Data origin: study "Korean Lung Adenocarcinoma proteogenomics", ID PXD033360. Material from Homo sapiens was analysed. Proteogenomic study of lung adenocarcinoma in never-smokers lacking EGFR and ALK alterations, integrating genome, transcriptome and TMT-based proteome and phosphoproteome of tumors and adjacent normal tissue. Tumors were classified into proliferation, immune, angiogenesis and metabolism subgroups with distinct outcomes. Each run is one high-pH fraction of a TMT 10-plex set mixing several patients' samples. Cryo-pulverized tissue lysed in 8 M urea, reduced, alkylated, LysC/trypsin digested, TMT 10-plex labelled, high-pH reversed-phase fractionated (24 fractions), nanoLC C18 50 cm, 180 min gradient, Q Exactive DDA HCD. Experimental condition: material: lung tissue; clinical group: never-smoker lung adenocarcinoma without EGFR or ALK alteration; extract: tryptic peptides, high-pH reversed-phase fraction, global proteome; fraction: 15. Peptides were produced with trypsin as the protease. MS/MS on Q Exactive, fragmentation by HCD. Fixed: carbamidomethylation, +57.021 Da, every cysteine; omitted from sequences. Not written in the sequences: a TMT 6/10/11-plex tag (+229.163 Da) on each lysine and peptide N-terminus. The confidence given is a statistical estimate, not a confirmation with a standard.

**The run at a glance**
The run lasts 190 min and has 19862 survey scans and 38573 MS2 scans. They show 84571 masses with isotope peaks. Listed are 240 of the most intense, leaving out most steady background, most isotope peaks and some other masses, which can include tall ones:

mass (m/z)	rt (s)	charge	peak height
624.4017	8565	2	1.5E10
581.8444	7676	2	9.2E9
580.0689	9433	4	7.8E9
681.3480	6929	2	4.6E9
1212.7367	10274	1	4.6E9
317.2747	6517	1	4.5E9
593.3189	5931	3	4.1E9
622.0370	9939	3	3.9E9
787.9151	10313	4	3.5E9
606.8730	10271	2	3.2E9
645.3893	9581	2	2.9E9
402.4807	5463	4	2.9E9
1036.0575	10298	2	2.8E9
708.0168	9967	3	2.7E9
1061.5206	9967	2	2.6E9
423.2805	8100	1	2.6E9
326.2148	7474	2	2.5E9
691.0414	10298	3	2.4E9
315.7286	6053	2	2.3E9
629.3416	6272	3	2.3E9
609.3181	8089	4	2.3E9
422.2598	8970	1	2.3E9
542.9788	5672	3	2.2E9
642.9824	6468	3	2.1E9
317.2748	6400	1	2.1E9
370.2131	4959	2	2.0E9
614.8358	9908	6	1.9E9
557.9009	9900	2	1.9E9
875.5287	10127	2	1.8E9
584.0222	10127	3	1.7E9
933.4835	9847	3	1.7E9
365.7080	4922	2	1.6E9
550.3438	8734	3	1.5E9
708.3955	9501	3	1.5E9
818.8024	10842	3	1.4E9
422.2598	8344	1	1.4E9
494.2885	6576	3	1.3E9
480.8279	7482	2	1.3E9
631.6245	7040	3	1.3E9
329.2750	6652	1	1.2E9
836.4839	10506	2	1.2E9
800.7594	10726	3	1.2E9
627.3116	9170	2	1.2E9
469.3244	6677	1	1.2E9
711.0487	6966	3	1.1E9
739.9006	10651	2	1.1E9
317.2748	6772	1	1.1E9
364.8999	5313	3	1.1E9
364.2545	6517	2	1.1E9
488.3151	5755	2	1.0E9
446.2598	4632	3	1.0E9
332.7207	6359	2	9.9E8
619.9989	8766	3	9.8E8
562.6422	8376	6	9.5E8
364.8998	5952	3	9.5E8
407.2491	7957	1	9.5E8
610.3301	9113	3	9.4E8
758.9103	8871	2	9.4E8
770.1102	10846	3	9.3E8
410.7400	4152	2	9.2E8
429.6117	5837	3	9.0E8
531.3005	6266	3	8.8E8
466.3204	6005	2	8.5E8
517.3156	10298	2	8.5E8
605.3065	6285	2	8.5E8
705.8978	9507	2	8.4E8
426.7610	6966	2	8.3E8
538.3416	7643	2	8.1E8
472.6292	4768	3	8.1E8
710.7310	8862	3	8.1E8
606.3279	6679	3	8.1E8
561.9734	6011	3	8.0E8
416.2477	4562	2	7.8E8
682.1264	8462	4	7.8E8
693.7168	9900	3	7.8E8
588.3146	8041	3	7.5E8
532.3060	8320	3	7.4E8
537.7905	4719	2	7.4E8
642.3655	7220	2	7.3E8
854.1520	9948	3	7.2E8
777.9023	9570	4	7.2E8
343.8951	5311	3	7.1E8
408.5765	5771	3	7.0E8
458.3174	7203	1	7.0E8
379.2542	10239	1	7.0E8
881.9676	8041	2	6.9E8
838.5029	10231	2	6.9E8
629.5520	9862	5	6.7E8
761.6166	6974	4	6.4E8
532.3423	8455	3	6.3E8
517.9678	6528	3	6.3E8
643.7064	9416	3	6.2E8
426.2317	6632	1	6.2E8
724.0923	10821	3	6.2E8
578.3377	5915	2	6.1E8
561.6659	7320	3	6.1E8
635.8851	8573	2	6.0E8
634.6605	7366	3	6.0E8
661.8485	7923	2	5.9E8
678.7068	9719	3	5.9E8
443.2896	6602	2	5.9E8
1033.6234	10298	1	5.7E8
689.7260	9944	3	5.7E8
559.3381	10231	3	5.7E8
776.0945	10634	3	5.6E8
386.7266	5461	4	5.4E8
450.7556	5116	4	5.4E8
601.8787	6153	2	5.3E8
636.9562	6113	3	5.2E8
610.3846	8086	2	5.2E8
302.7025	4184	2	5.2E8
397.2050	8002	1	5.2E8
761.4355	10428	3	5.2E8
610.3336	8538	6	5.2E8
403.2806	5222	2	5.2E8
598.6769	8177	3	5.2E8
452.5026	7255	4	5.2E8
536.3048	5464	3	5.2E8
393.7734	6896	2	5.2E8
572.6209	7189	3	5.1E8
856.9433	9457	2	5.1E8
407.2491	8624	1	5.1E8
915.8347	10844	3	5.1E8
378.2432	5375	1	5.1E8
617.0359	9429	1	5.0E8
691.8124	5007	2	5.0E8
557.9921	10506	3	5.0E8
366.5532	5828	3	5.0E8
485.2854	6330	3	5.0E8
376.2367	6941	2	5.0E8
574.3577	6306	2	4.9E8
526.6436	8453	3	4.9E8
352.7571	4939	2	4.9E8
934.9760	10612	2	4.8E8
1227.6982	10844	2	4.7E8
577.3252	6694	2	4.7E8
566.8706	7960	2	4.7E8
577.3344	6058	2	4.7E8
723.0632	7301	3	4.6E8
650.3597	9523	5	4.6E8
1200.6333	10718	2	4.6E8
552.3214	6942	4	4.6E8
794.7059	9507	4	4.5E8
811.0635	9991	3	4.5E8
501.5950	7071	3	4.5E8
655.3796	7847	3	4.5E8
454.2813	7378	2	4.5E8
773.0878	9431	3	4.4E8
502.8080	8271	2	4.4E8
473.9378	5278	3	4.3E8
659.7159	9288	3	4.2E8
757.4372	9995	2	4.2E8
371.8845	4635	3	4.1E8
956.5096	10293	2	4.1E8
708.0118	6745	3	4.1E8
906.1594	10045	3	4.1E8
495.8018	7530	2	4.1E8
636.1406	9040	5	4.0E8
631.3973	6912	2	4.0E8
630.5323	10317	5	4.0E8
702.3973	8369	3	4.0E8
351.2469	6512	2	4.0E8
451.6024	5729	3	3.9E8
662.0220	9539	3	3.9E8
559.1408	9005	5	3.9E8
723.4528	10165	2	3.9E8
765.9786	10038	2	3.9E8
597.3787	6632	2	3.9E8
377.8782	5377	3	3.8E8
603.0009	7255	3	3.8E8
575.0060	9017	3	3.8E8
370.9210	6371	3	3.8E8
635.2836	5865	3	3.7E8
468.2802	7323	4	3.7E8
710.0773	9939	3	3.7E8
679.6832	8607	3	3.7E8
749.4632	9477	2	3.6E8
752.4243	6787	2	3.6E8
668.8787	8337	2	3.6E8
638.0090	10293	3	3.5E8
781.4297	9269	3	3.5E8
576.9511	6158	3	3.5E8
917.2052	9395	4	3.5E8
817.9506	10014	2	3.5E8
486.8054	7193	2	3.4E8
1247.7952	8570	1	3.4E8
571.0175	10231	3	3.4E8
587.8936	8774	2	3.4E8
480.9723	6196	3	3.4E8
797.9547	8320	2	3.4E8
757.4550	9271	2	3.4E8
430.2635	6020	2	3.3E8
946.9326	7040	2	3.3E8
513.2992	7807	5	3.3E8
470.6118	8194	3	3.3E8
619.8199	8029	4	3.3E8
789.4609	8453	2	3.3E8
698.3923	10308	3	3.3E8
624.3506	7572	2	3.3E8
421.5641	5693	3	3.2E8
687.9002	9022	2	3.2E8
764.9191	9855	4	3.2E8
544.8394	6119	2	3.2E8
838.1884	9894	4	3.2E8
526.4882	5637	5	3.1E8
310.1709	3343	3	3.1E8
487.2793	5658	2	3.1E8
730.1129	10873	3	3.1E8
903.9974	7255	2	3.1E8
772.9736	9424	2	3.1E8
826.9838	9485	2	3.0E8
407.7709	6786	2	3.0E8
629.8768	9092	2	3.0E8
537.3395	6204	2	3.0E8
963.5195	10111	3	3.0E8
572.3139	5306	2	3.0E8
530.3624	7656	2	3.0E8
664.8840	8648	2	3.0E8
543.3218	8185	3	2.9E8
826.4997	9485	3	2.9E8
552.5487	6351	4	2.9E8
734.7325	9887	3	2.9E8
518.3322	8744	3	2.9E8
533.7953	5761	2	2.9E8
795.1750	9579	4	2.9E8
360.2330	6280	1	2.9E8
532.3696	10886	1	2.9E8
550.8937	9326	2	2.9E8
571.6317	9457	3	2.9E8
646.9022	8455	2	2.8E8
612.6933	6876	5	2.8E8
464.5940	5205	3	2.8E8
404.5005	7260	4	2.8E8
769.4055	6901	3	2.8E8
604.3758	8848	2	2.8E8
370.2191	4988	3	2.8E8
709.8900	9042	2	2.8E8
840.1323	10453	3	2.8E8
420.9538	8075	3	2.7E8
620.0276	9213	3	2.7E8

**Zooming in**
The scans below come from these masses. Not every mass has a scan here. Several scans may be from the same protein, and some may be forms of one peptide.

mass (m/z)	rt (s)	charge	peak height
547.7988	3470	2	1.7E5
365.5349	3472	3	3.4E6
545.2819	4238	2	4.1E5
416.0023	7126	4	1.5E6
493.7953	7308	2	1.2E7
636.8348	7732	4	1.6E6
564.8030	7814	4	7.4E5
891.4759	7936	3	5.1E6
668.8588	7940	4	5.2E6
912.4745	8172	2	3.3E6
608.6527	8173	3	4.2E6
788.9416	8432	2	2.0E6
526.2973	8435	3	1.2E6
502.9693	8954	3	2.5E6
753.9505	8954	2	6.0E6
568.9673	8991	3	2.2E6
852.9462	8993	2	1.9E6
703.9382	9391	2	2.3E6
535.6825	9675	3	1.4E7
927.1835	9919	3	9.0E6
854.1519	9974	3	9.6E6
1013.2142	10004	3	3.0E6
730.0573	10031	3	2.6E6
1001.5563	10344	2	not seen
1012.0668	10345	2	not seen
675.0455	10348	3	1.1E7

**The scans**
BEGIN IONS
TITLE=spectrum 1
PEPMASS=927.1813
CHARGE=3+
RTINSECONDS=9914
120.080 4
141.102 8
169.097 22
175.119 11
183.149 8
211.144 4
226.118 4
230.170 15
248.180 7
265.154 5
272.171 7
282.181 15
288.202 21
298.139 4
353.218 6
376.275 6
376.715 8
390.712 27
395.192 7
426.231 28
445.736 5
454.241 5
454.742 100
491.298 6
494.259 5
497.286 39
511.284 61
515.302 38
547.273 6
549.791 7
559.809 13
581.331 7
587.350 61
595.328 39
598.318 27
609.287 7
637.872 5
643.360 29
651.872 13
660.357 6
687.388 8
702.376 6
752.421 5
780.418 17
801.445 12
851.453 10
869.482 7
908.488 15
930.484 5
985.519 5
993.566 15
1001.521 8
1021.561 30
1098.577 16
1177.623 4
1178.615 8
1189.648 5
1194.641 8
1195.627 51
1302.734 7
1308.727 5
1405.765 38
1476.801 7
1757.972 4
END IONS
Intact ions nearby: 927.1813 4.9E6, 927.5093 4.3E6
What each peak is: [(141.102, "PA-CO internal"), (169.097, "PA internal"), (175.119, "y(1)"), (183.149, "LP-CO internal"), (211.144, "LP internal"), (230.170, "whole tag"), (282.181, "LPA internal"), (288.202, "y(2)"), (298.139, "PAE internal"), (353.218, "PALA internal"), (390.712, "b(5)^2+"), (395.192, "PPAE internal"), (426.231, "b(6)^2+"), (445.736, "b(7)-H2O^2+"), (454.742, "b(7)^2+"), (494.259, "PPAEV internal"), (497.286, "b(3)-H2O"), (511.284, "b(8)^2+"), (515.302, "b(3)"), (549.791, "y(10)^2+"), (559.809, "b(9)^2+"), (587.350, "y(5)"), (595.328, "b(10)^2+"), (598.318, "y(11)^2+"), (609.287, "PPAEVD internal"), (643.360, "b(4)"), (651.872, "b(11)^2+"), (687.388, "b(12)^2+"), (702.376, "y(6)"), (752.421, "a(5)"), (780.418, "b(5)"), (801.445, "y(7)"), (851.453, "b(6)"), (930.484, "y(8)"), (993.566, "a(8)"), (1001.521, "y(9)"), (1021.561, "b(8)"), (1098.577, "y(10)"), (1177.623, "y(11)-H2O"), (1189.648, "b(10)"), (1195.627, "y(11)"), (1302.734, "b(11)"), (1405.765, "y(13)"), (1476.801, "y(14)"), (1757.972, "y(17)")]
Rank 1: LGDQHAGLPALAPIPPAEVDGLEIR via the M+1 peak (prob. 0.99)
Source protein: Thrombospondin-3 (THBS3, P49746)

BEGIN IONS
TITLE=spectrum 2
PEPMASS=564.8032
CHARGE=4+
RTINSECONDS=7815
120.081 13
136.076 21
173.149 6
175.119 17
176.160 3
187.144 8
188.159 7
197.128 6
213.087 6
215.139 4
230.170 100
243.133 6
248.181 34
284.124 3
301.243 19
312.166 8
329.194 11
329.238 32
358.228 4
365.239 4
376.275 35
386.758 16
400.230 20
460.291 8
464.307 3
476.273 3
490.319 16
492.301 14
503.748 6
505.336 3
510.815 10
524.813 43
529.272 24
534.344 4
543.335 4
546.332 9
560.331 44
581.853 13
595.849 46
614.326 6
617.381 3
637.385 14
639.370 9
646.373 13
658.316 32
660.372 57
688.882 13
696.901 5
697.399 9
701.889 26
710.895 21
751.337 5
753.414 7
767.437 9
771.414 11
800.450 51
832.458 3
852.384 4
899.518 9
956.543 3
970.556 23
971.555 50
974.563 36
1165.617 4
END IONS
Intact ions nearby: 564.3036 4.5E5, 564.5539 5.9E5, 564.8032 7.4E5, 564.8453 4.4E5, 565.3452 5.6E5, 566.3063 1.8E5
What each peak is: [(120.081, "immonium F"), (175.119, "y(1)"), (230.170, "whole tag"), (329.194, "y(3)-CH4SO"), (358.228, "b(1)"), (386.758, "b(3)^2+"), (400.230, "y(4)-CH4SO"), (460.291, "b(4)^2+"), (524.813, "b(5)^2+"), (529.272, "y(5)-CH4SO"), (560.331, "b(6)^2+"), (595.849, "b(7)^2+"), (658.316, "y(6)-CH4SO"), (660.372, "b(8)^2+"), (701.889, "b(9)-H2O^2+"), (710.895, "b(9)^2+"), (767.437, "b(10)^2+")]
Rank 1: QGKFEAAETLEEAAM(ox)R via the M+1 peak (prob. 0.90)
Source protein: Kinesin light chain 1 (KLC1, Q07866)

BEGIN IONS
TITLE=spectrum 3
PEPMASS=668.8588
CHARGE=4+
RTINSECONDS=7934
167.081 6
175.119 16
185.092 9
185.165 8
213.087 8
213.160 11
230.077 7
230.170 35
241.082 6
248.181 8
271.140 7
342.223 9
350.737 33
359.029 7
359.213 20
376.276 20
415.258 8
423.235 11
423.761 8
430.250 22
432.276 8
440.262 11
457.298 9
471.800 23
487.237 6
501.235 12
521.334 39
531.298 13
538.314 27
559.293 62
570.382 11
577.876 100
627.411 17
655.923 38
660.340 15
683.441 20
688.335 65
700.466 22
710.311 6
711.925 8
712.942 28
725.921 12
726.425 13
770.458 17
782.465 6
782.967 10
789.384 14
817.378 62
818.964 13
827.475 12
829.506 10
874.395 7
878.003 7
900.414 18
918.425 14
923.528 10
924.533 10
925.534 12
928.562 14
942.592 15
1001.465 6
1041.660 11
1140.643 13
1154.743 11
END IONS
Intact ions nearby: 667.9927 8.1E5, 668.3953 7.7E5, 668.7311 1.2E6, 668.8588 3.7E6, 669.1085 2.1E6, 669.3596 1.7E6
What each peak is: [(185.165, "VL-CO internal"), (213.160, "VL internal"), (230.077, "ND internal"), (230.170, "whole tag"), (271.140, "NGV internal"), (342.223, "y(4)-NH3^2+"), (350.737, "y(4)^2+"), (359.213, "b(1)"), (376.276, "y(1)"), (415.258, "y(5)^2+"), (430.250, "b(2)"), (471.800, "y(6)^2+"), (521.334, "y(7)^2+"), (531.298, "a(3)"), (559.293, "b(3)"), (577.876, "y(8)^2+"), (627.411, "y(9)^2+"), (655.923, "y(10)^2+"), (660.340, "a(4)"), (683.441, "y(4)-NH3"), (688.335, "b(4)"), (700.466, "y(4)"), (712.942, "y(11)^2+"), (770.458, "y(12)^2+"), (789.384, "a(5)"), (817.378, "b(5)"), (818.964, "y(13)-NH3^2+"), (827.475, "y(13)^2+"), (829.506, "y(5)"), (878.003, "y(14)^2+"), (900.414, "b(6)-H2O"), (918.425, "b(6)"), (942.592, "y(6)"), (1001.465, "b(7)-H2O"), (1041.660, "y(7)"), (1154.743, "y(8)")]
Rank 1: EAEEETTNDNGVLVLEPARK (prob. 0.99)
Source protein: Cell surface glycoprotein MUC18 (MCAM, P43121)

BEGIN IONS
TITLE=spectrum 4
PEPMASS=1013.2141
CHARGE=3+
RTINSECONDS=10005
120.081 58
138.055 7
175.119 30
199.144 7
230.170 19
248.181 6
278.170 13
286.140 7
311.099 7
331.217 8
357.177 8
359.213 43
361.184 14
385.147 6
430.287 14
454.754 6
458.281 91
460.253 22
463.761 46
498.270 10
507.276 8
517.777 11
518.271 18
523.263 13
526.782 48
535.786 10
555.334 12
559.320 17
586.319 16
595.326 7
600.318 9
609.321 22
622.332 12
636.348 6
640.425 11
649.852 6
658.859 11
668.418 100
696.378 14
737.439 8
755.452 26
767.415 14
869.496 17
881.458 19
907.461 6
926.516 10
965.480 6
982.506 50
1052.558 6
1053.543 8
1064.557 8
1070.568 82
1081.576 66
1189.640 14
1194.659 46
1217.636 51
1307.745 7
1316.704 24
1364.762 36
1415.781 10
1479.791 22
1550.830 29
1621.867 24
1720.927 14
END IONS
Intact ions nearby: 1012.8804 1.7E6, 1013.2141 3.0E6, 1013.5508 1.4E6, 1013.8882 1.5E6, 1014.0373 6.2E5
What each peak is: [(120.081, "immonium F"), (175.119, "y(1)"), (199.144, "VV internal"), (230.170, "whole tag"), (286.140, "DGL internal"), (331.217, "a(1)"), (357.177, "VAAD internal"), (359.213, "b(1)"), (361.184, "y(3)"), (430.287, "a(2)"), (458.281, "b(2)"), (460.253, "y(4)"), (555.334, "b(3)"), (559.320, "y(5)"), (640.425, "a(4)"), (668.418, "b(4)"), (696.378, "y(6)"), (737.439, "b(5)-H2O"), (755.452, "b(5)"), (767.415, "y(7)"), (869.496, "b(6)"), (881.458, "y(8)"), (926.516, "b(7)"), (965.480, "y(9)-NH3"), (982.506, "y(9)"), (1052.558, "b(9)-H2O"), (1053.543, "b(9)-NH3"), (1064.557, "y(10)-NH3"), (1070.568, "b(9)"), (1081.576, "y(10)"), (1189.640, "a(10)"), (1194.659, "y(11)"), (1217.636, "b(10)"), (1307.745, "y(12)"), (1316.704, "b(11)"), (1364.762, "y(13)"), (1415.781, "b(12)"), (1479.791, "y(14)"), (1550.830, "y(15)"), (1621.867, "y(16)"), (1720.927, "y(17)")]
Rank 1: EVPISNGSGFVVAADGLIVTNAHVVADR via the M+1 peak (prob. 0.99)
Source protein: Serine protease HTRA2, mitochondrial (HTRA2, O43464)

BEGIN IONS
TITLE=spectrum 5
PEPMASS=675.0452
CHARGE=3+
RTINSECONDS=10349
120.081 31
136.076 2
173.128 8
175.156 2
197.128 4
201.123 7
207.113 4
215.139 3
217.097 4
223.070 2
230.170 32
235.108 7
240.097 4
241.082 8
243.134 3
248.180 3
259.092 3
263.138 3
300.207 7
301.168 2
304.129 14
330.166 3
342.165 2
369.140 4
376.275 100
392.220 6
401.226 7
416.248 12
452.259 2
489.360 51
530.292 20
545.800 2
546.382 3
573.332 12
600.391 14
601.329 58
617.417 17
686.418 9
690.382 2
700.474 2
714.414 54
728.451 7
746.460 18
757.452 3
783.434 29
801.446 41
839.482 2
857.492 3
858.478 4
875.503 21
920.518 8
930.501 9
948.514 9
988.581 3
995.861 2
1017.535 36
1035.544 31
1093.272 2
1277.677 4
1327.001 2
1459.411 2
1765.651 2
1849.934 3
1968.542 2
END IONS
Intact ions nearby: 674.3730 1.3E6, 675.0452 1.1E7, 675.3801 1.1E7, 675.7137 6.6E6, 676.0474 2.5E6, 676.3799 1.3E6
What each peak is: [(120.081, "immonium F"), (173.128, "LS-CO internal"), (201.123, "LS internal"), (207.113, "SF-CO internal"), (215.139, "IE-CO internal"), (217.097, "SF-H2O internal"), (230.170, "whole tag"), (235.108, "SF internal"), (241.082, "EE-H2O internal"), (243.134, "IE internal"), (259.092, "EE internal"), (330.166, "SIE internal"), (376.275, "y(1)"), (416.248, "b(1)"), (489.360, "y(2)"), (530.292, "b(2)"), (573.332, "a(3)"), (600.391, "y(3)-NH3"), (601.329, "b(3)"), (617.417, "y(3)"), (686.418, "a(4)"), (714.414, "b(4)"), (728.451, "y(4)-H2O"), (746.460, "y(4)"), (783.434, "b(5)-H2O"), (801.446, "b(5)"), (857.492, "y(5)-H2O"), (858.478, "y(5)-NH3"), (875.503, "y(5)"), (920.518, "a(6)"), (930.501, "b(6)-H2O"), (948.514, "b(6)"), (988.581, "y(6)"), (1017.535, "b(7)-H2O"), (1035.544, "b(7)"), (1277.677, "b(9)")]
Rank 1: WNALSFSIEEQLK (prob. 0.99)
Source protein: Probable ATP-dependent RNA helicase DDX60 (DDX60, Q8IY21)

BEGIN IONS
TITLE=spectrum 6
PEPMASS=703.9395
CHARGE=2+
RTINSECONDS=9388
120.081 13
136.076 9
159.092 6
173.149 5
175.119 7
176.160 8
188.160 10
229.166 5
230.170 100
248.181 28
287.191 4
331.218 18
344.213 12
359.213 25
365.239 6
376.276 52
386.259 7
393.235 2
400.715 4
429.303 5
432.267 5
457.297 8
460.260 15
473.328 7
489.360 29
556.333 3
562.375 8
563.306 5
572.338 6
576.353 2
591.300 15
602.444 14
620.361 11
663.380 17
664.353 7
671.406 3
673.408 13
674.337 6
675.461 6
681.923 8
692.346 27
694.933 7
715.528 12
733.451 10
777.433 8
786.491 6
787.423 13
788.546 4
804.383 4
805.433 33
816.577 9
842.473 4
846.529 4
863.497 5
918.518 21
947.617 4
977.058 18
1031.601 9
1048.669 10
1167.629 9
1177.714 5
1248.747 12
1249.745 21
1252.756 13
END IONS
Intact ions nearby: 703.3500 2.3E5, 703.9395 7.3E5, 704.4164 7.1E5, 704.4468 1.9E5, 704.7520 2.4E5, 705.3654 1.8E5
What each peak is: [(230.170, "whole tag"), (331.218, "a(1)"), (359.213, "b(1)"), (376.276, "y(1)"), (432.267, "a(2)"), (460.260, "b(2)"), (489.360, "y(2)"), (563.306, "a(3)"), (591.300, "b(3)"), (602.444, "y(3)"), (664.353, "a(4)"), (674.337, "b(4)-H2O"), (692.346, "b(4)"), (694.933, "precursor-H2O^2+"), (715.528, "y(4)"), (777.433, "a(5)"), (787.423, "b(5)-H2O"), (805.433, "b(5)"), (816.577, "y(5)"), (918.518, "b(6)"), (947.617, "y(6)"), (1031.601, "b(7)"), (1048.669, "y(7)")]
Rank 1: ETMTLILK (prob. 0.99)
Source protein: Ribosomal protein S6 kinase alpha-1 (RPS6KA1, Q15418)

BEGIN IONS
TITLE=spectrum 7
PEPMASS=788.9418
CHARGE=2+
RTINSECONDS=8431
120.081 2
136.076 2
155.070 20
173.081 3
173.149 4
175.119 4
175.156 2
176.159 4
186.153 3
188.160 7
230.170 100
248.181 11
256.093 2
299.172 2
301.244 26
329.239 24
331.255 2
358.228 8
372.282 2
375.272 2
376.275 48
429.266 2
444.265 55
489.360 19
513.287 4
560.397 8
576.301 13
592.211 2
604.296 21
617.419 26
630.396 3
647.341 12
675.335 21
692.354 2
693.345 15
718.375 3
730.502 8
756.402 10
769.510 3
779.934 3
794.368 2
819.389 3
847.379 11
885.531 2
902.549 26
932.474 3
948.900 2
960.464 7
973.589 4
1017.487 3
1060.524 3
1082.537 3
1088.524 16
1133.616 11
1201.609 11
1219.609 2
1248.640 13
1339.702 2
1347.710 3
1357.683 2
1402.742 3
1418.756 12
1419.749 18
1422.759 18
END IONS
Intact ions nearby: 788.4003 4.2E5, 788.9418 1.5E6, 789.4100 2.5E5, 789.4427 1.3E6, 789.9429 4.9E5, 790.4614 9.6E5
What each peak is: [(230.170, "whole tag"), (299.172, "GIGA internal"), (301.244, "a(1)"), (329.239, "b(1)"), (376.275, "y(1)"), (444.265, "b(2)"), (489.360, "y(2)"), (560.397, "y(3)"), (576.301, "a(3)"), (604.296, "b(3)"), (617.419, "y(4)"), (647.341, "a(4)"), (675.335, "b(4)"), (730.502, "y(5)"), (779.934, "precursor-H2O^2+"), (819.389, "a(6)"), (847.379, "b(6)"), (885.531, "y(7)-NH3"), (902.549, "y(7)"), (932.474, "a(7)"), (960.464, "b(7)"), (973.589, "y(8)"), (1017.487, "b(8)"), (1060.524, "a(9)"), (1088.524, "b(9)"), (1133.616, "y(9)"), (1201.609, "b(10)"), (1248.640, "y(10)")]
Rank 1: VDCAN(deam)GIGALK (prob. 0.90)
Source protein: Phosphoacetylglucosamine mutase (PGM3, O95394)

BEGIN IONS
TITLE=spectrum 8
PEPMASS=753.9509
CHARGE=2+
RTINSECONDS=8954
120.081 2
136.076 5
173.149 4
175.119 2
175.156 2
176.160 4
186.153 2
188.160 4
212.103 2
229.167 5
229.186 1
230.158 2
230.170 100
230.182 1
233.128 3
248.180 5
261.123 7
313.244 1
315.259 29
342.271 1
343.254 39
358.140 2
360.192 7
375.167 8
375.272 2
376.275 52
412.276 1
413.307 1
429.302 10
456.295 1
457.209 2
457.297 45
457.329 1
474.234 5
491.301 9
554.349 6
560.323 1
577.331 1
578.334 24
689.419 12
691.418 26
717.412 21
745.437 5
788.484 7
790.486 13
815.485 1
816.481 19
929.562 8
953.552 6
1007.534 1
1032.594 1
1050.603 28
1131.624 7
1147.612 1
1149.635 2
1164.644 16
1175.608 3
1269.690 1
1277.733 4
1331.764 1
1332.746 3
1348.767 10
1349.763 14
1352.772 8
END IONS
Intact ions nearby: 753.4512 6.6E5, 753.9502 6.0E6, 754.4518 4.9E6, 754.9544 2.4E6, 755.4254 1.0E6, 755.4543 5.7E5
What each peak is: [(136.076, "immonium Y"), (212.103, "NP internal"), (230.170, "whole tag"), (233.128, "PY-CO internal"), (261.123, "PY internal"), (315.259, "a(1)"), (343.254, "b(1)"), (360.192, "PYV internal"), (375.167, "NPY internal"), (376.275, "y(1)"), (429.302, "a(2)"), (457.297, "b(2)"), (474.234, "NPYV internal"), (491.301, "y(2)"), (554.349, "b(3)"), (560.323, "y(3)-H2O"), (578.334, "y(3)"), (689.419, "a(4)"), (691.418, "y(4)"), (717.412, "b(4)"), (745.437, "precursor-NH3^2+"), (788.484, "a(5)"), (790.486, "y(5)"), (816.481, "b(5)"), (929.562, "b(6)"), (953.552, "y(6)"), (1032.594, "y(7)-H2O"), (1050.603, "y(7)"), (1131.624, "b(8)"), (1147.612, "y(8)-NH3"), (1164.644, "y(8)")]
Rank 1: INPYVLSDK (prob. 0.99)
Source protein: Leucyl-cystinyl aminopeptidase (LNPEP, Q9UIQ6)

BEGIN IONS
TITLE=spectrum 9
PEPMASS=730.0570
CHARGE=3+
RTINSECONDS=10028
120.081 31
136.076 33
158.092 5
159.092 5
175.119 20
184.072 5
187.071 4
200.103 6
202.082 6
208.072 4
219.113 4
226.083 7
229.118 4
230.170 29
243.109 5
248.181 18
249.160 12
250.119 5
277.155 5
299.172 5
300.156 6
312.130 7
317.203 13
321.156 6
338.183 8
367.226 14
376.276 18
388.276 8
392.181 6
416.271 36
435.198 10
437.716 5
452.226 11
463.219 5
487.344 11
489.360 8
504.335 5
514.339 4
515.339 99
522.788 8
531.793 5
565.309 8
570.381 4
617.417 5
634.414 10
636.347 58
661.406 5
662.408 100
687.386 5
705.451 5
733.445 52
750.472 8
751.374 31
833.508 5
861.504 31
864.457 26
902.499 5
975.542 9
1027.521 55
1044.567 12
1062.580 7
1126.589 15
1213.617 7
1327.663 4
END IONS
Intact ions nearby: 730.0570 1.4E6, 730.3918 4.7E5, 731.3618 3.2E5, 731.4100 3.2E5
What each peak is: [(120.081, "immonium F"), (136.076, "immonium Y"), (158.092, "y(1)-NH3"), (175.119, "y(1)"), (184.072, "NS-H2O internal"), (187.071, "DA internal"), (200.103, "AQ internal"), (202.082, "NS internal"), (219.113, "FA internal"), (229.118, "LD internal"), (230.170, "whole tag"), (243.109, "QN internal"), (249.160, "YL-CO internal"), (277.155, "YL internal"), (299.172, "ALN internal"), (300.156, "LDA internal"), (317.203, "b(1)"), (321.156, "y(2)-NH3"), (338.183, "y(2)"), (388.276, "a(2)"), (392.181, "YLD internal"), (416.271, "b(2)"), (435.198, "y(3)-NH3"), (452.226, "y(3)"), (463.219, "YLDA internal"), (487.344, "a(3)"), (515.339, "b(3)"), (565.309, "y(4)"), (634.414, "a(4)"), (636.347, "y(5)"), (662.408, "b(4)"), (705.451, "a(5)"), (733.445, "b(5)"), (751.374, "y(6)"), (833.508, "a(6)"), (861.504, "b(6)"), (864.457, "y(7)"), (975.542, "b(7)"), (1027.521, "y(8)"), (1044.567, "b(8)-H2O"), (1062.580, "b(8)"), (1126.589, "y(9)"), (1213.617, "y(10)"), (1327.663, "y(11)")]
Rank 1: SVVFAQNSVYLDALNYR (prob. 0.99)
Source protein: Probable ATP-dependent RNA helicase DDX60 (DDX60, Q8IY21)

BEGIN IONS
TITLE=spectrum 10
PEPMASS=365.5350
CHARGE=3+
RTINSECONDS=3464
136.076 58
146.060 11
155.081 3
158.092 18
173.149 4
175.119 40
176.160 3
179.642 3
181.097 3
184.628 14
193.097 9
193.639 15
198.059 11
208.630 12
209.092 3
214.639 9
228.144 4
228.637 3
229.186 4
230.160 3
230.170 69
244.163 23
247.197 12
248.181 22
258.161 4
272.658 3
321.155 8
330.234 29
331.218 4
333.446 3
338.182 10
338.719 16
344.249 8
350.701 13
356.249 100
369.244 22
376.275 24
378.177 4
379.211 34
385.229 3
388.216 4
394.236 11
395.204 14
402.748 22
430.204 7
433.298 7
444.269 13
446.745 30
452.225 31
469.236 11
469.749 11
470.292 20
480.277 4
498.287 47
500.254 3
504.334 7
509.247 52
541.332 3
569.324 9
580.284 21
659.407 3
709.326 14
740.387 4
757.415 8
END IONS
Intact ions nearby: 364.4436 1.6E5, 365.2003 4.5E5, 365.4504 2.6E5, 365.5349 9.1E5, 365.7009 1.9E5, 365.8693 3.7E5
What each peak is: [(136.076, "immonium Y"), (158.092, "y(1)-NH3"), (175.119, "y(1)"), (193.639, "b(1)^2+"), (230.170, "whole tag"), (258.161, "b(2)^2+"), (321.155, "y(2)-NH3"), (338.182, "y(2)"), (350.701, "b(5)^2+"), (378.177, "y(3)-NH3"), (379.211, "b(6)^2+"), (395.204, "y(3)"), (452.225, "y(4)"), (498.287, "b(2)-NH3"), (509.247, "y(5)"), (569.324, "b(3)-NH3"), (580.284, "y(6)"), (709.326, "y(7)"), (740.387, "b(6)-NH3"), (757.415, "b(6)")]
Rank 1: REAGGGYR (prob. 0.99)
Source protein: Cell surface glycoprotein MUC18 (MCAM, P43121)

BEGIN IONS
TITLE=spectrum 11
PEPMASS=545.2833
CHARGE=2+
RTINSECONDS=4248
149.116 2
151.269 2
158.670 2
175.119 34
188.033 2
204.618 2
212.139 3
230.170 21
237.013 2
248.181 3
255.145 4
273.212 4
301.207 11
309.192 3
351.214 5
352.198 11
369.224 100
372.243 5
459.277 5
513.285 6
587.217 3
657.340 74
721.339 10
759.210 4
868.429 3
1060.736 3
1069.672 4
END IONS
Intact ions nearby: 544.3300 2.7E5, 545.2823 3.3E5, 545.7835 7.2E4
What each peak is: [(175.119, "y(1)"), (230.170, "whole tag"), (255.145, "y(2)-NH3"), (273.212, "a(1)"), (301.207, "b(1)"), (351.214, "y(3)-H2O"), (352.198, "y(3)-NH3"), (369.224, "y(3)"), (372.243, "b(2)"), (459.277, "b(3)"), (513.285, "precursor-CH4SO^2+"), (657.340, "b(5)-CH4SO"), (721.339, "b(5)")]
Rank 1: AASM(ox)DPPR (prob. 0.60)
Source protein: Inverted formin-2 (INF2, Q27J81), if the peptide is right

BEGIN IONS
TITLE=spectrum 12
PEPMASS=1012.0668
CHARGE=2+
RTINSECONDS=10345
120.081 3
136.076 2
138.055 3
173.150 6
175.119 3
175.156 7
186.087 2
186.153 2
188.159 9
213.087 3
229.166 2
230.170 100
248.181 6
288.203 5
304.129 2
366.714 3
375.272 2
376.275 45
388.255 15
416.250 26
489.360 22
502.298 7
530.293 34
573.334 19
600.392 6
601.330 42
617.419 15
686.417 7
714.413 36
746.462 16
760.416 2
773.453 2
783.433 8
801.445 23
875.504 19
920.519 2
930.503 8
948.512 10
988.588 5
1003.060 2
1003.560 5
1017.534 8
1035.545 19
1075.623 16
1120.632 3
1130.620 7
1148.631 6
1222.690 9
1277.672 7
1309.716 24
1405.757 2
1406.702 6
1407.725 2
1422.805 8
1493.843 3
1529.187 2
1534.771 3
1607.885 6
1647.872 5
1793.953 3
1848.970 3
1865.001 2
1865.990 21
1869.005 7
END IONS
The same neutral mass as scan 5, at another charge and at about the same time. Shared peaks include that scan's b(7), b(9), y(1), y(2), y(3), y(4), y(5) and y(6).
What each peak is: [(120.081, "immonium F"), (186.087, "NA internal"), (230.170, "whole tag"), (376.275, "y(1)"), (388.255, "a(1)"), (416.250, "b(1)"), (489.360, "y(2)"), (502.298, "a(2)"), (530.293, "b(2)"), (573.334, "a(3)"), (600.392, "y(3)-NH3"), (601.330, "b(3)"), (617.419, "y(3)"), (686.417, "a(4)"), (714.413, "b(4)"), (746.462, "y(4)"), (773.453, "a(5)"), (783.433, "b(5)-H2O"), (801.445, "b(5)"), (875.504, "y(5)"), (920.519, "a(6)"), (930.503, "b(6)-H2O"), (948.512, "b(6)"), (988.588, "y(6)"), (1003.060, "precursor-H2O^2+"), (1003.560, "precursor-NH3^2+"), (1017.534, "b(7)-H2O"), (1035.545, "b(7)"), (1075.623, "y(7)"), (1120.632, "a(8)"), (1130.620, "b(8)-H2O"), (1148.631, "b(8)"), (1222.690, "y(8)"), (1277.672, "b(9)"), (1309.716, "y(9)"), (1422.805, "y(10)"), (1493.843, "y(11)"), (1534.771, "b(11)"), (1607.885, "y(12)"), (1647.872, "b(12)")]
Rank 1: WNALSFSIEEQLK (prob. 0.99)
Source protein: Probable ATP-dependent RNA helicase DDX60 (DDX60, Q8IY21)

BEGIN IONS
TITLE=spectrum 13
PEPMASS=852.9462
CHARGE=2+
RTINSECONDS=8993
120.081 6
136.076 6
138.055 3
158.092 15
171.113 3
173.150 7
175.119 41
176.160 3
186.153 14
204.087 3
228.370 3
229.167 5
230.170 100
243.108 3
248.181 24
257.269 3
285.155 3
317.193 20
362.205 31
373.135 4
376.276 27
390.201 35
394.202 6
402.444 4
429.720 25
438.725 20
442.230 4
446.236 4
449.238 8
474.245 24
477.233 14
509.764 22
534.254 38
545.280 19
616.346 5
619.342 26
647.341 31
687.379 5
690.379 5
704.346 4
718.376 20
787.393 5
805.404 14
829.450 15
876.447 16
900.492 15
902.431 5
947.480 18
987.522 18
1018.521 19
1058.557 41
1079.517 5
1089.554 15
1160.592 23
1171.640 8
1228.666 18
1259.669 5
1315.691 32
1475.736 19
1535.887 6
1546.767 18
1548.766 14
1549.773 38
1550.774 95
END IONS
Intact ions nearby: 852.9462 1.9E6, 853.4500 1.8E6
What each peak is: [(158.092, "y(1)-NH3"), (171.113, "GI internal"), (175.119, "y(1)"), (230.170, "whole tag"), (285.155, "AAAA internal"), (317.193, "y(3)"), (362.205, "a(1)"), (390.201, "b(1)"), (446.236, "y(4)"), (449.238, "a(2)"), (477.233, "b(2)"), (534.254, "b(3)"), (616.346, "y(6)"), (619.342, "a(4)"), (647.341, "b(4)"), (687.379, "y(7)"), (690.379, "a(5)"), (718.376, "b(5)"), (787.393, "b(6)-H2O"), (805.404, "b(6)"), (829.450, "y(9)"), (876.447, "b(7)"), (900.492, "y(10)"), (947.480, "b(8)"), (987.522, "y(11)"), (1018.521, "b(9)"), (1058.557, "y(12)"), (1089.554, "b(10)"), (1160.592, "b(11)"), (1171.640, "y(13)"), (1228.666, "y(14)"), (1259.669, "b(12)"), (1315.691, "y(15)")]
Rank 1: CSGIASAAAAAVEAAR (prob. 0.99)
Source protein: Nicotinate-nucleotide pyrophosphorylase [carboxylating] (QPRT, Q15274)

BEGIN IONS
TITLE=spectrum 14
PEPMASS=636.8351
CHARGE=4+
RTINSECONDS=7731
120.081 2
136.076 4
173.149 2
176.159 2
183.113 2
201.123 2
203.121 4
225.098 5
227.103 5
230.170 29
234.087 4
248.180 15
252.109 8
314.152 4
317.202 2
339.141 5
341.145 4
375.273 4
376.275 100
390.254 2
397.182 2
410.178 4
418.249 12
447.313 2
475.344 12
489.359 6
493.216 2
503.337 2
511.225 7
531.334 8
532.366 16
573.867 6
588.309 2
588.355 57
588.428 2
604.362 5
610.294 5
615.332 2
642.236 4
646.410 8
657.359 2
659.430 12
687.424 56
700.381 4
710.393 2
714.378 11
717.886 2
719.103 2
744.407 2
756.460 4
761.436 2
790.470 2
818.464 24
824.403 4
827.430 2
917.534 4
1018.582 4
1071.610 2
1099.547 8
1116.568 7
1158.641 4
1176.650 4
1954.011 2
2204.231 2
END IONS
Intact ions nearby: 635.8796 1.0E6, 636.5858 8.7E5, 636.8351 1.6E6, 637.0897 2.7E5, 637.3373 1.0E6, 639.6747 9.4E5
What each peak is: [(183.113, "VT-H2O internal"), (201.123, "VT internal"), (225.098, "SH internal"), (227.103, "PE internal"), (230.170, "whole tag"), (252.109, "HN internal"), (317.202, "b(1)"), (339.141, "SHN internal"), (341.145, "NPE internal"), (376.275, "y(1)"), (390.254, "a(2)"), (397.182, "TASH internal"), (410.178, "ASHN internal"), (418.249, "b(2)"), (475.344, "y(2)"), (503.337, "a(3)"), (531.334, "b(3)"), (532.366, "y(3)"), (588.355, "b(4)"), (642.236, "PEEDNG internal"), (646.410, "y(4)"), (657.359, "b(11)^2+"), (659.430, "a(5)"), (687.424, "b(5)"), (714.378, "b(12)^2+"), (744.407, "y(5)-NH3"), (761.436, "y(5)"), (790.470, "a(6)"), (818.464, "b(6)"), (827.430, "b(14)^2+"), (917.534, "b(7)"), (1018.582, "b(8)"), (1071.610, "b(9)-H2O"), (1099.547, "y(8)-NH3"), (1116.568, "y(8)"), (1158.641, "b(10)-H2O"), (1176.650, "b(10)")]
Rank 1: STIGVMVTASHNPEEDNGVK via the M+1 peak (prob. 0.99)
Source protein: Phosphoacetylglucosamine mutase (PGM3, O95394)

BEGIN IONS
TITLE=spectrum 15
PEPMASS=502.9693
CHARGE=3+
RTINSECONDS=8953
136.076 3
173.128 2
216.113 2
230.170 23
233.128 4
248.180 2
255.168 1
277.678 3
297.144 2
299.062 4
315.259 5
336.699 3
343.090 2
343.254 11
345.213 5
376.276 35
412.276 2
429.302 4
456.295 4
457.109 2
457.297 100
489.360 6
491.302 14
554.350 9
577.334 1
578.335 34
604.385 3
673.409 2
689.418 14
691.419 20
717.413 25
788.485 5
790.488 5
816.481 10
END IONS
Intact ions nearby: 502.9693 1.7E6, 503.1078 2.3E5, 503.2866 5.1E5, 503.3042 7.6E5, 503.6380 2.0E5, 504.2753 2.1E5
The same neutral mass as scan 8, at another charge and at about the same time. The peaks in common include that scan's b(3), b(4), b(5), y(1), y(2), y(3), y(4) and y(5).
What each peak is: [(136.076, "immonium Y"), (230.170, "whole tag"), (315.259, "a(1)"), (343.254, "b(1)"), (376.276, "y(1)"), (429.302, "a(2)"), (457.297, "b(2)"), (491.302, "y(2)"), (554.350, "b(3)"), (578.335, "y(3)"), (673.409, "y(4)-H2O"), (689.418, "a(4)"), (691.419, "y(4)"), (717.413, "b(4)"), (788.485, "a(5)"), (790.488, "y(5)"), (816.481, "b(5)")]
Rank 1: INPYVLSDK (prob. 0.99)
Source protein: Leucyl-cystinyl aminopeptidase (LNPEP, Q9UIQ6)

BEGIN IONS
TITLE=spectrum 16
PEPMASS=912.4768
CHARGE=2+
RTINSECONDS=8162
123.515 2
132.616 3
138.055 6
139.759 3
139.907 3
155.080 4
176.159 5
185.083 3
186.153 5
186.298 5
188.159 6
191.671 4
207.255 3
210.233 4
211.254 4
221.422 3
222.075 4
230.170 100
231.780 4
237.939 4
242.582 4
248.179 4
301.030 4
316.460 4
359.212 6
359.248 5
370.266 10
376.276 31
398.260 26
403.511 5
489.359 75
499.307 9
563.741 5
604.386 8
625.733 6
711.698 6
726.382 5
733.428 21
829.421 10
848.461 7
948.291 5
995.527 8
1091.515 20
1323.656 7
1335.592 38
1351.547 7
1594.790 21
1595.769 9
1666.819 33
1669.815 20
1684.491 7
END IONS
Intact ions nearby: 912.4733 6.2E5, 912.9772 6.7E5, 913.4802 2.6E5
What each peak is: [(230.170, "whole tag"), (359.248, "y(1)-NH3"), (370.266, "a(2)"), (376.276, "y(1)"), (398.260, "b(2)"), (489.359, "y(2)"), (499.307, "b(3)"), (604.386, "y(3)"), (733.428, "y(4)"), (829.421, "b(6)"), (848.461, "y(5)"), (995.527, "y(6)"), (1091.515, "b(8)"), (1335.592, "b(10)")]
Rank 1: PATSENFDEDLK (prob. 0.99)
Source protein: Transmembrane protein 87B (TMEM87B, Q96K49)

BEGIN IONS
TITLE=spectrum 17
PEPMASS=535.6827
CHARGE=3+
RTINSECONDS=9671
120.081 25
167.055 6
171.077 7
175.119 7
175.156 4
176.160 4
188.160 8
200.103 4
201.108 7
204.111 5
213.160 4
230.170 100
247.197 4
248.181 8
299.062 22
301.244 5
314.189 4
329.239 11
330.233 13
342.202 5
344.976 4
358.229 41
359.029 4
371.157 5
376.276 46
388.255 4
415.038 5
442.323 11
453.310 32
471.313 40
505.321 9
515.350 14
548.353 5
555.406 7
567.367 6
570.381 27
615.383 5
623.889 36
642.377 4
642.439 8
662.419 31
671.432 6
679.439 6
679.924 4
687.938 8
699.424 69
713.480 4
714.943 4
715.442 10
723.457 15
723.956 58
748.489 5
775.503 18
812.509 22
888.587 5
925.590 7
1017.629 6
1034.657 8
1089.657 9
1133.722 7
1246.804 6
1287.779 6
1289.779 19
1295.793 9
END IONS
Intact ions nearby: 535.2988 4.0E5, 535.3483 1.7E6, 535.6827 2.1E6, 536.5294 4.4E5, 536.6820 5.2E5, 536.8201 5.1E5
What each peak is: [(120.081, "immonium F"), (213.160, "LV internal"), (230.170, "whole tag"), (330.233, "a(1)"), (342.202, "LVE internal"), (358.229, "b(1)"), (376.276, "y(1)"), (388.255, "y(4)-NH3^2+"), (453.310, "y(5)^2+"), (471.313, "b(2)"), (515.350, "y(2)-NH3"), (567.367, "y(7)^2+"), (570.381, "b(3)"), (662.419, "y(3)-NH3"), (671.432, "a(4)"), (679.439, "y(3)"), (699.424, "b(4)"), (775.503, "y(4)-NH3"), (812.509, "b(5)"), (888.587, "y(5)-NH3"), (925.590, "b(6)"), (1017.629, "y(6)-NH3"), (1034.657, "y(6)"), (1133.722, "y(7)"), (1246.804, "y(8)")]
Rank 1: QLVEILFRK via the M+1 peak (prob. 0.99)
Source protein: Probable ATP-dependent RNA helicase DDX60 (DDX60, Q8IY21)

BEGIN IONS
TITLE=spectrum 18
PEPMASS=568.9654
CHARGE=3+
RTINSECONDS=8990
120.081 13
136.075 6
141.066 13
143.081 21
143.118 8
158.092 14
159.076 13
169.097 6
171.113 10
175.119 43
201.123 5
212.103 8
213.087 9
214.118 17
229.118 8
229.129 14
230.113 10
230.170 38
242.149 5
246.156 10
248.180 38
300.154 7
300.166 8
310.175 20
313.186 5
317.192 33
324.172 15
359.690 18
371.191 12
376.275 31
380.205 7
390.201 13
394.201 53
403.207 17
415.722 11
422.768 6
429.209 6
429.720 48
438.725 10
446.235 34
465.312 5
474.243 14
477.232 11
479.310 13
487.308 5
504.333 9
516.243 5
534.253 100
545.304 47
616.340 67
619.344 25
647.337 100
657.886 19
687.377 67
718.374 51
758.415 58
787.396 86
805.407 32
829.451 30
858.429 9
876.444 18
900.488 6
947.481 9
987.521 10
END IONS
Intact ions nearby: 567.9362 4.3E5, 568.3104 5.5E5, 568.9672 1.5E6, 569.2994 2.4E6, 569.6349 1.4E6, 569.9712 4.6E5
Same neutral mass as scan 13, at another charge and at about the same time. Recurring here: scan 13's y(1), y(3), y(4), y(6), y(7), y(9), y(10) and y(11).
What each peak is: [(141.066, "AS-H2O internal"), (143.081, "AA internal"), (143.118, "GI-CO internal"), (158.092, "y(1)-NH3"), (159.076, "AS internal"), (171.113, "GI internal"), (175.119, "y(1)"), (201.123, "VE-CO internal"), (212.103, "ASA-H2O internal"), (214.118, "AAA internal"), (229.118, "VE internal"), (229.129, "y(2)-NH3"), (230.113, "ASA internal"), (230.170, "whole tag"), (242.149, "GIA internal"), (246.156, "y(2)"), (300.154, "AVE internal"), (300.166, "y(3)-NH3"), (313.186, "AAAV internal"), (317.192, "y(3)"), (371.191, "AAVE internal"), (390.201, "b(1)"), (429.209, "y(4)-NH3"), (446.235, "y(4)"), (477.232, "b(2)"), (516.243, "b(3)-H2O"), (534.253, "b(3)"), (545.304, "y(5)"), (616.340, "y(6)"), (619.344, "a(4)"), (647.337, "b(4)"), (687.377, "y(7)"), (718.374, "b(5)"), (758.415, "y(8)"), (787.396, "b(6)-H2O"), (805.407, "b(6)"), (829.451, "y(9)"), (858.429, "b(7)-H2O"), (876.444, "b(7)"), (900.488, "y(10)"), (947.481, "b(8)"), (987.521, "y(11)")]
Rank 1: CSGIASAAAAAVEAAR (prob. 0.99)
Source protein: Nicotinate-nucleotide pyrophosphorylase [carboxylating] (QPRT, Q15274)

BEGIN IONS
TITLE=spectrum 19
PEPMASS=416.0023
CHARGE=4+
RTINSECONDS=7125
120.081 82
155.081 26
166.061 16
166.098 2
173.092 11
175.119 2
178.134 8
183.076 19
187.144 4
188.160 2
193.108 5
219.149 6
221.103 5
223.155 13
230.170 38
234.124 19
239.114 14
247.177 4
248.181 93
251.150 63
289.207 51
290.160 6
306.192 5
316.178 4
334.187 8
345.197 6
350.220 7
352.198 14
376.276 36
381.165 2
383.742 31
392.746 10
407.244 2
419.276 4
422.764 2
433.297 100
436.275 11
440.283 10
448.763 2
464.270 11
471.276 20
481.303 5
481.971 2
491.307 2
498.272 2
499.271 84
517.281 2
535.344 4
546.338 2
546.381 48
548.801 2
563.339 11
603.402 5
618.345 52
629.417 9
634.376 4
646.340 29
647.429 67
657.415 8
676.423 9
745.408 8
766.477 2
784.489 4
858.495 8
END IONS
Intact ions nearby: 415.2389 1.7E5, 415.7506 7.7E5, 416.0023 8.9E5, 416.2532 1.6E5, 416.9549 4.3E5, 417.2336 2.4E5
What each peak is: [(120.081, "immonium F"), (221.103, "HT-H2O internal"), (223.155, "LH-CO internal"), (230.170, "whole tag"), (239.114, "HT internal"), (251.150, "LH internal"), (334.187, "LHT-H2O internal"), (350.220, "VLH internal"), (352.198, "LHT internal"), (376.276, "y(1)"), (383.742, "y(5)-H2O^2+"), (392.746, "y(5)^2+"), (433.297, "y(2)"), (440.283, "y(6)-H2O^2+"), (499.271, "b(3)-H2O"), (517.281, "b(3)"), (546.381, "y(3)"), (548.801, "b(8)-H2O^2+"), (629.417, "y(4)-H2O"), (646.340, "b(4)-H2O"), (647.429, "y(4)"), (745.408, "b(5)-H2O"), (766.477, "y(5)-H2O"), (784.489, "y(5)"), (858.495, "b(6)-H2O")]
Rank 1: EASFVLHTIGK via the M+1 peak (prob. 0.99)
Source protein: Ribosomal protein S6 kinase alpha-1 (RPS6KA1, Q15418)

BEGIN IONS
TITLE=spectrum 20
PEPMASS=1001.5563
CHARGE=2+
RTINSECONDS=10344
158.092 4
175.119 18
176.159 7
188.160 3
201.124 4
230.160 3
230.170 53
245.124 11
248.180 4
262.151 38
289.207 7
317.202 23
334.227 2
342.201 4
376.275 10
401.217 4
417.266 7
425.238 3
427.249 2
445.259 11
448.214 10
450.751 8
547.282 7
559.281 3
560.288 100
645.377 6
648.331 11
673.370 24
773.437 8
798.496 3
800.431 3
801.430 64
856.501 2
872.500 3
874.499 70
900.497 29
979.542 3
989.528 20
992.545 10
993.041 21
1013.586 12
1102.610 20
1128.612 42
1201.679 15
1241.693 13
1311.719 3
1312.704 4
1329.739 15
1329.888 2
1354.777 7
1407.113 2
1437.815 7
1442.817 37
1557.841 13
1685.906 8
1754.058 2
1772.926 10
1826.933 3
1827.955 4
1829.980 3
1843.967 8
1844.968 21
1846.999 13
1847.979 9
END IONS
What each peak is: [(158.092, "y(1)-NH3"), (175.119, "y(1)"), (201.124, "TV internal"), (230.170, "whole tag"), (245.124, "y(2)-NH3"), (262.151, "y(2)"), (289.207, "a(1)"), (317.202, "b(1)"), (342.201, "IDL internal"), (417.266, "a(2)"), (427.249, "b(2)-H2O"), (445.259, "b(2)"), (448.214, "y(4)"), (547.282, "y(5)"), (560.288, "b(3)"), (645.377, "a(4)"), (648.331, "y(6)"), (673.370, "b(4)"), (773.437, "a(5)"), (801.430, "b(5)"), (872.500, "a(6)"), (874.499, "y(8)"), (900.497, "b(6)"), (989.528, "y(9)"), (992.545, "precursor-H2O^2+"), (993.041, "precursor-NH3^2+"), (1013.586, "b(7)"), (1102.610, "y(10)"), (1128.612, "b(8)"), (1201.679, "y(11)"), (1241.693, "b(9)"), (1311.719, "y(12)-H2O"), (1312.704, "y(12)-NH3"), (1329.739, "y(12)"), (1354.777, "b(10)"), (1437.815, "b(11)-H2O"), (1442.817, "y(13)"), (1557.841, "y(14)"), (1685.906, "y(15)")]
Rank 1: SQDLQVIDLLTVGESR (prob. 0.99)
Source protein: Thrombospondin-3 (THBS3, P49746)

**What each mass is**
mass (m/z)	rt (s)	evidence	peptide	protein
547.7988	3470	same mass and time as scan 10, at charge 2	REAGGGYR	MCAM
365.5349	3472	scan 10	REAGGGYR	MCAM
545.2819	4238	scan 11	AASM(ox)DPPR (uncertain)	INF2, if the peptide is right
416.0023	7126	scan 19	EASFVLHTIGK via the M+1 peak	RPS6KA1
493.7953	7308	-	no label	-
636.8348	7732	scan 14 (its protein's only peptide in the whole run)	STIGVMVTASHNPEEDNGVK via the M+1 peak	PGM3 (rests on one peptide)
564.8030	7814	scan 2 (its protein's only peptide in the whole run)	QGKFEAAETLEEAAM(ox)R via the M+1 peak	KLC1 (rests on one peptide)
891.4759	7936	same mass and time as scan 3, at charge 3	EAEEETTNDNGVLVLEPARK	MCAM
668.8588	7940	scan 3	EAEEETTNDNGVLVLEPARK	MCAM
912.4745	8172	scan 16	PATSENFDEDLK	TMEM87B
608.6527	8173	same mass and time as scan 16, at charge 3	PATSENFDEDLK	TMEM87B
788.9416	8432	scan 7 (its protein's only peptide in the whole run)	VDCAN(deam)GIGALK	PGM3 (rests on one peptide)
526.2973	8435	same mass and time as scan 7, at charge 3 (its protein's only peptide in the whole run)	VDCAN(deam)GIGALK	PGM3 (rests on one peptide)
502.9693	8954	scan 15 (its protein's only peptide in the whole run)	INPYVLSDK	LNPEP (rests on one peptide)
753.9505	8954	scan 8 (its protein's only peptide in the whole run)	INPYVLSDK	LNPEP (rests on one peptide)
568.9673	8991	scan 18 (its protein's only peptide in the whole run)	CSGIASAAAAAVEAAR	QPRT (rests on one peptide)
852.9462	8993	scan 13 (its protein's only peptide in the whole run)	CSGIASAAAAAVEAAR	QPRT (rests on one peptide)
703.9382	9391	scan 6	ETMTLILK	RPS6KA1
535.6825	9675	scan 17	QLVEILFRK via the M+1 peak	DDX60
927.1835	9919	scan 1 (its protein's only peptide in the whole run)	LGDQHAGLPALAPIPPAEVDGLEIR via the M+1 peak	THBS3 (rests on one peptide)
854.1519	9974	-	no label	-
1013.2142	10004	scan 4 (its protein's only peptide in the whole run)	EVPISNGSGFVVAADGLIVTNAHVVADR via the M+1 peak	HTRA2 (rests on one peptide)
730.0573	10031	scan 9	SVVFAQNSVYLDALNYR	DDX60
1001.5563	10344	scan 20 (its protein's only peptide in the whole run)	SQDLQVIDLLTVGESR	THBS3 (rests on one peptide)
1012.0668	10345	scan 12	WNALSFSIEEQLK	DDX60
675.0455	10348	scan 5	WNALSFSIEEQLK	DDX60

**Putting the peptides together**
- Scans 1 and 20: 2 peptides of Thrombospondin-3 (THBS3, P49746). These scans cover residues 22-37 and 147-171 of its 956 residues.
- Scans 3 and 10: 2 peptides of Cell surface glycoprotein MUC18 (MCAM, P43121). These scans cover residues 293-312 and 399-406 of its 646 residues.
- Scans 5, 9, 12 and 17: 3 peptides of Probable ATP-dependent RNA helicase DDX60 (DDX60, Q8IY21). These scans cover residues 601-613, 1274-1282 and 1304-1320 of its 1712 residues.
- Scans 6 and 19: 2 peptides of Ribosomal protein S6 kinase alpha-1 (RPS6KA1, Q15418). These scans cover residues 269-276 and 511-521 of its 735 residues.
- Scans 7 and 14: 2 peptides of Phosphoacetylglucosamine mutase (PGM3, O95394). These scans cover residues 55-74 and 210-220 of its 542 residues.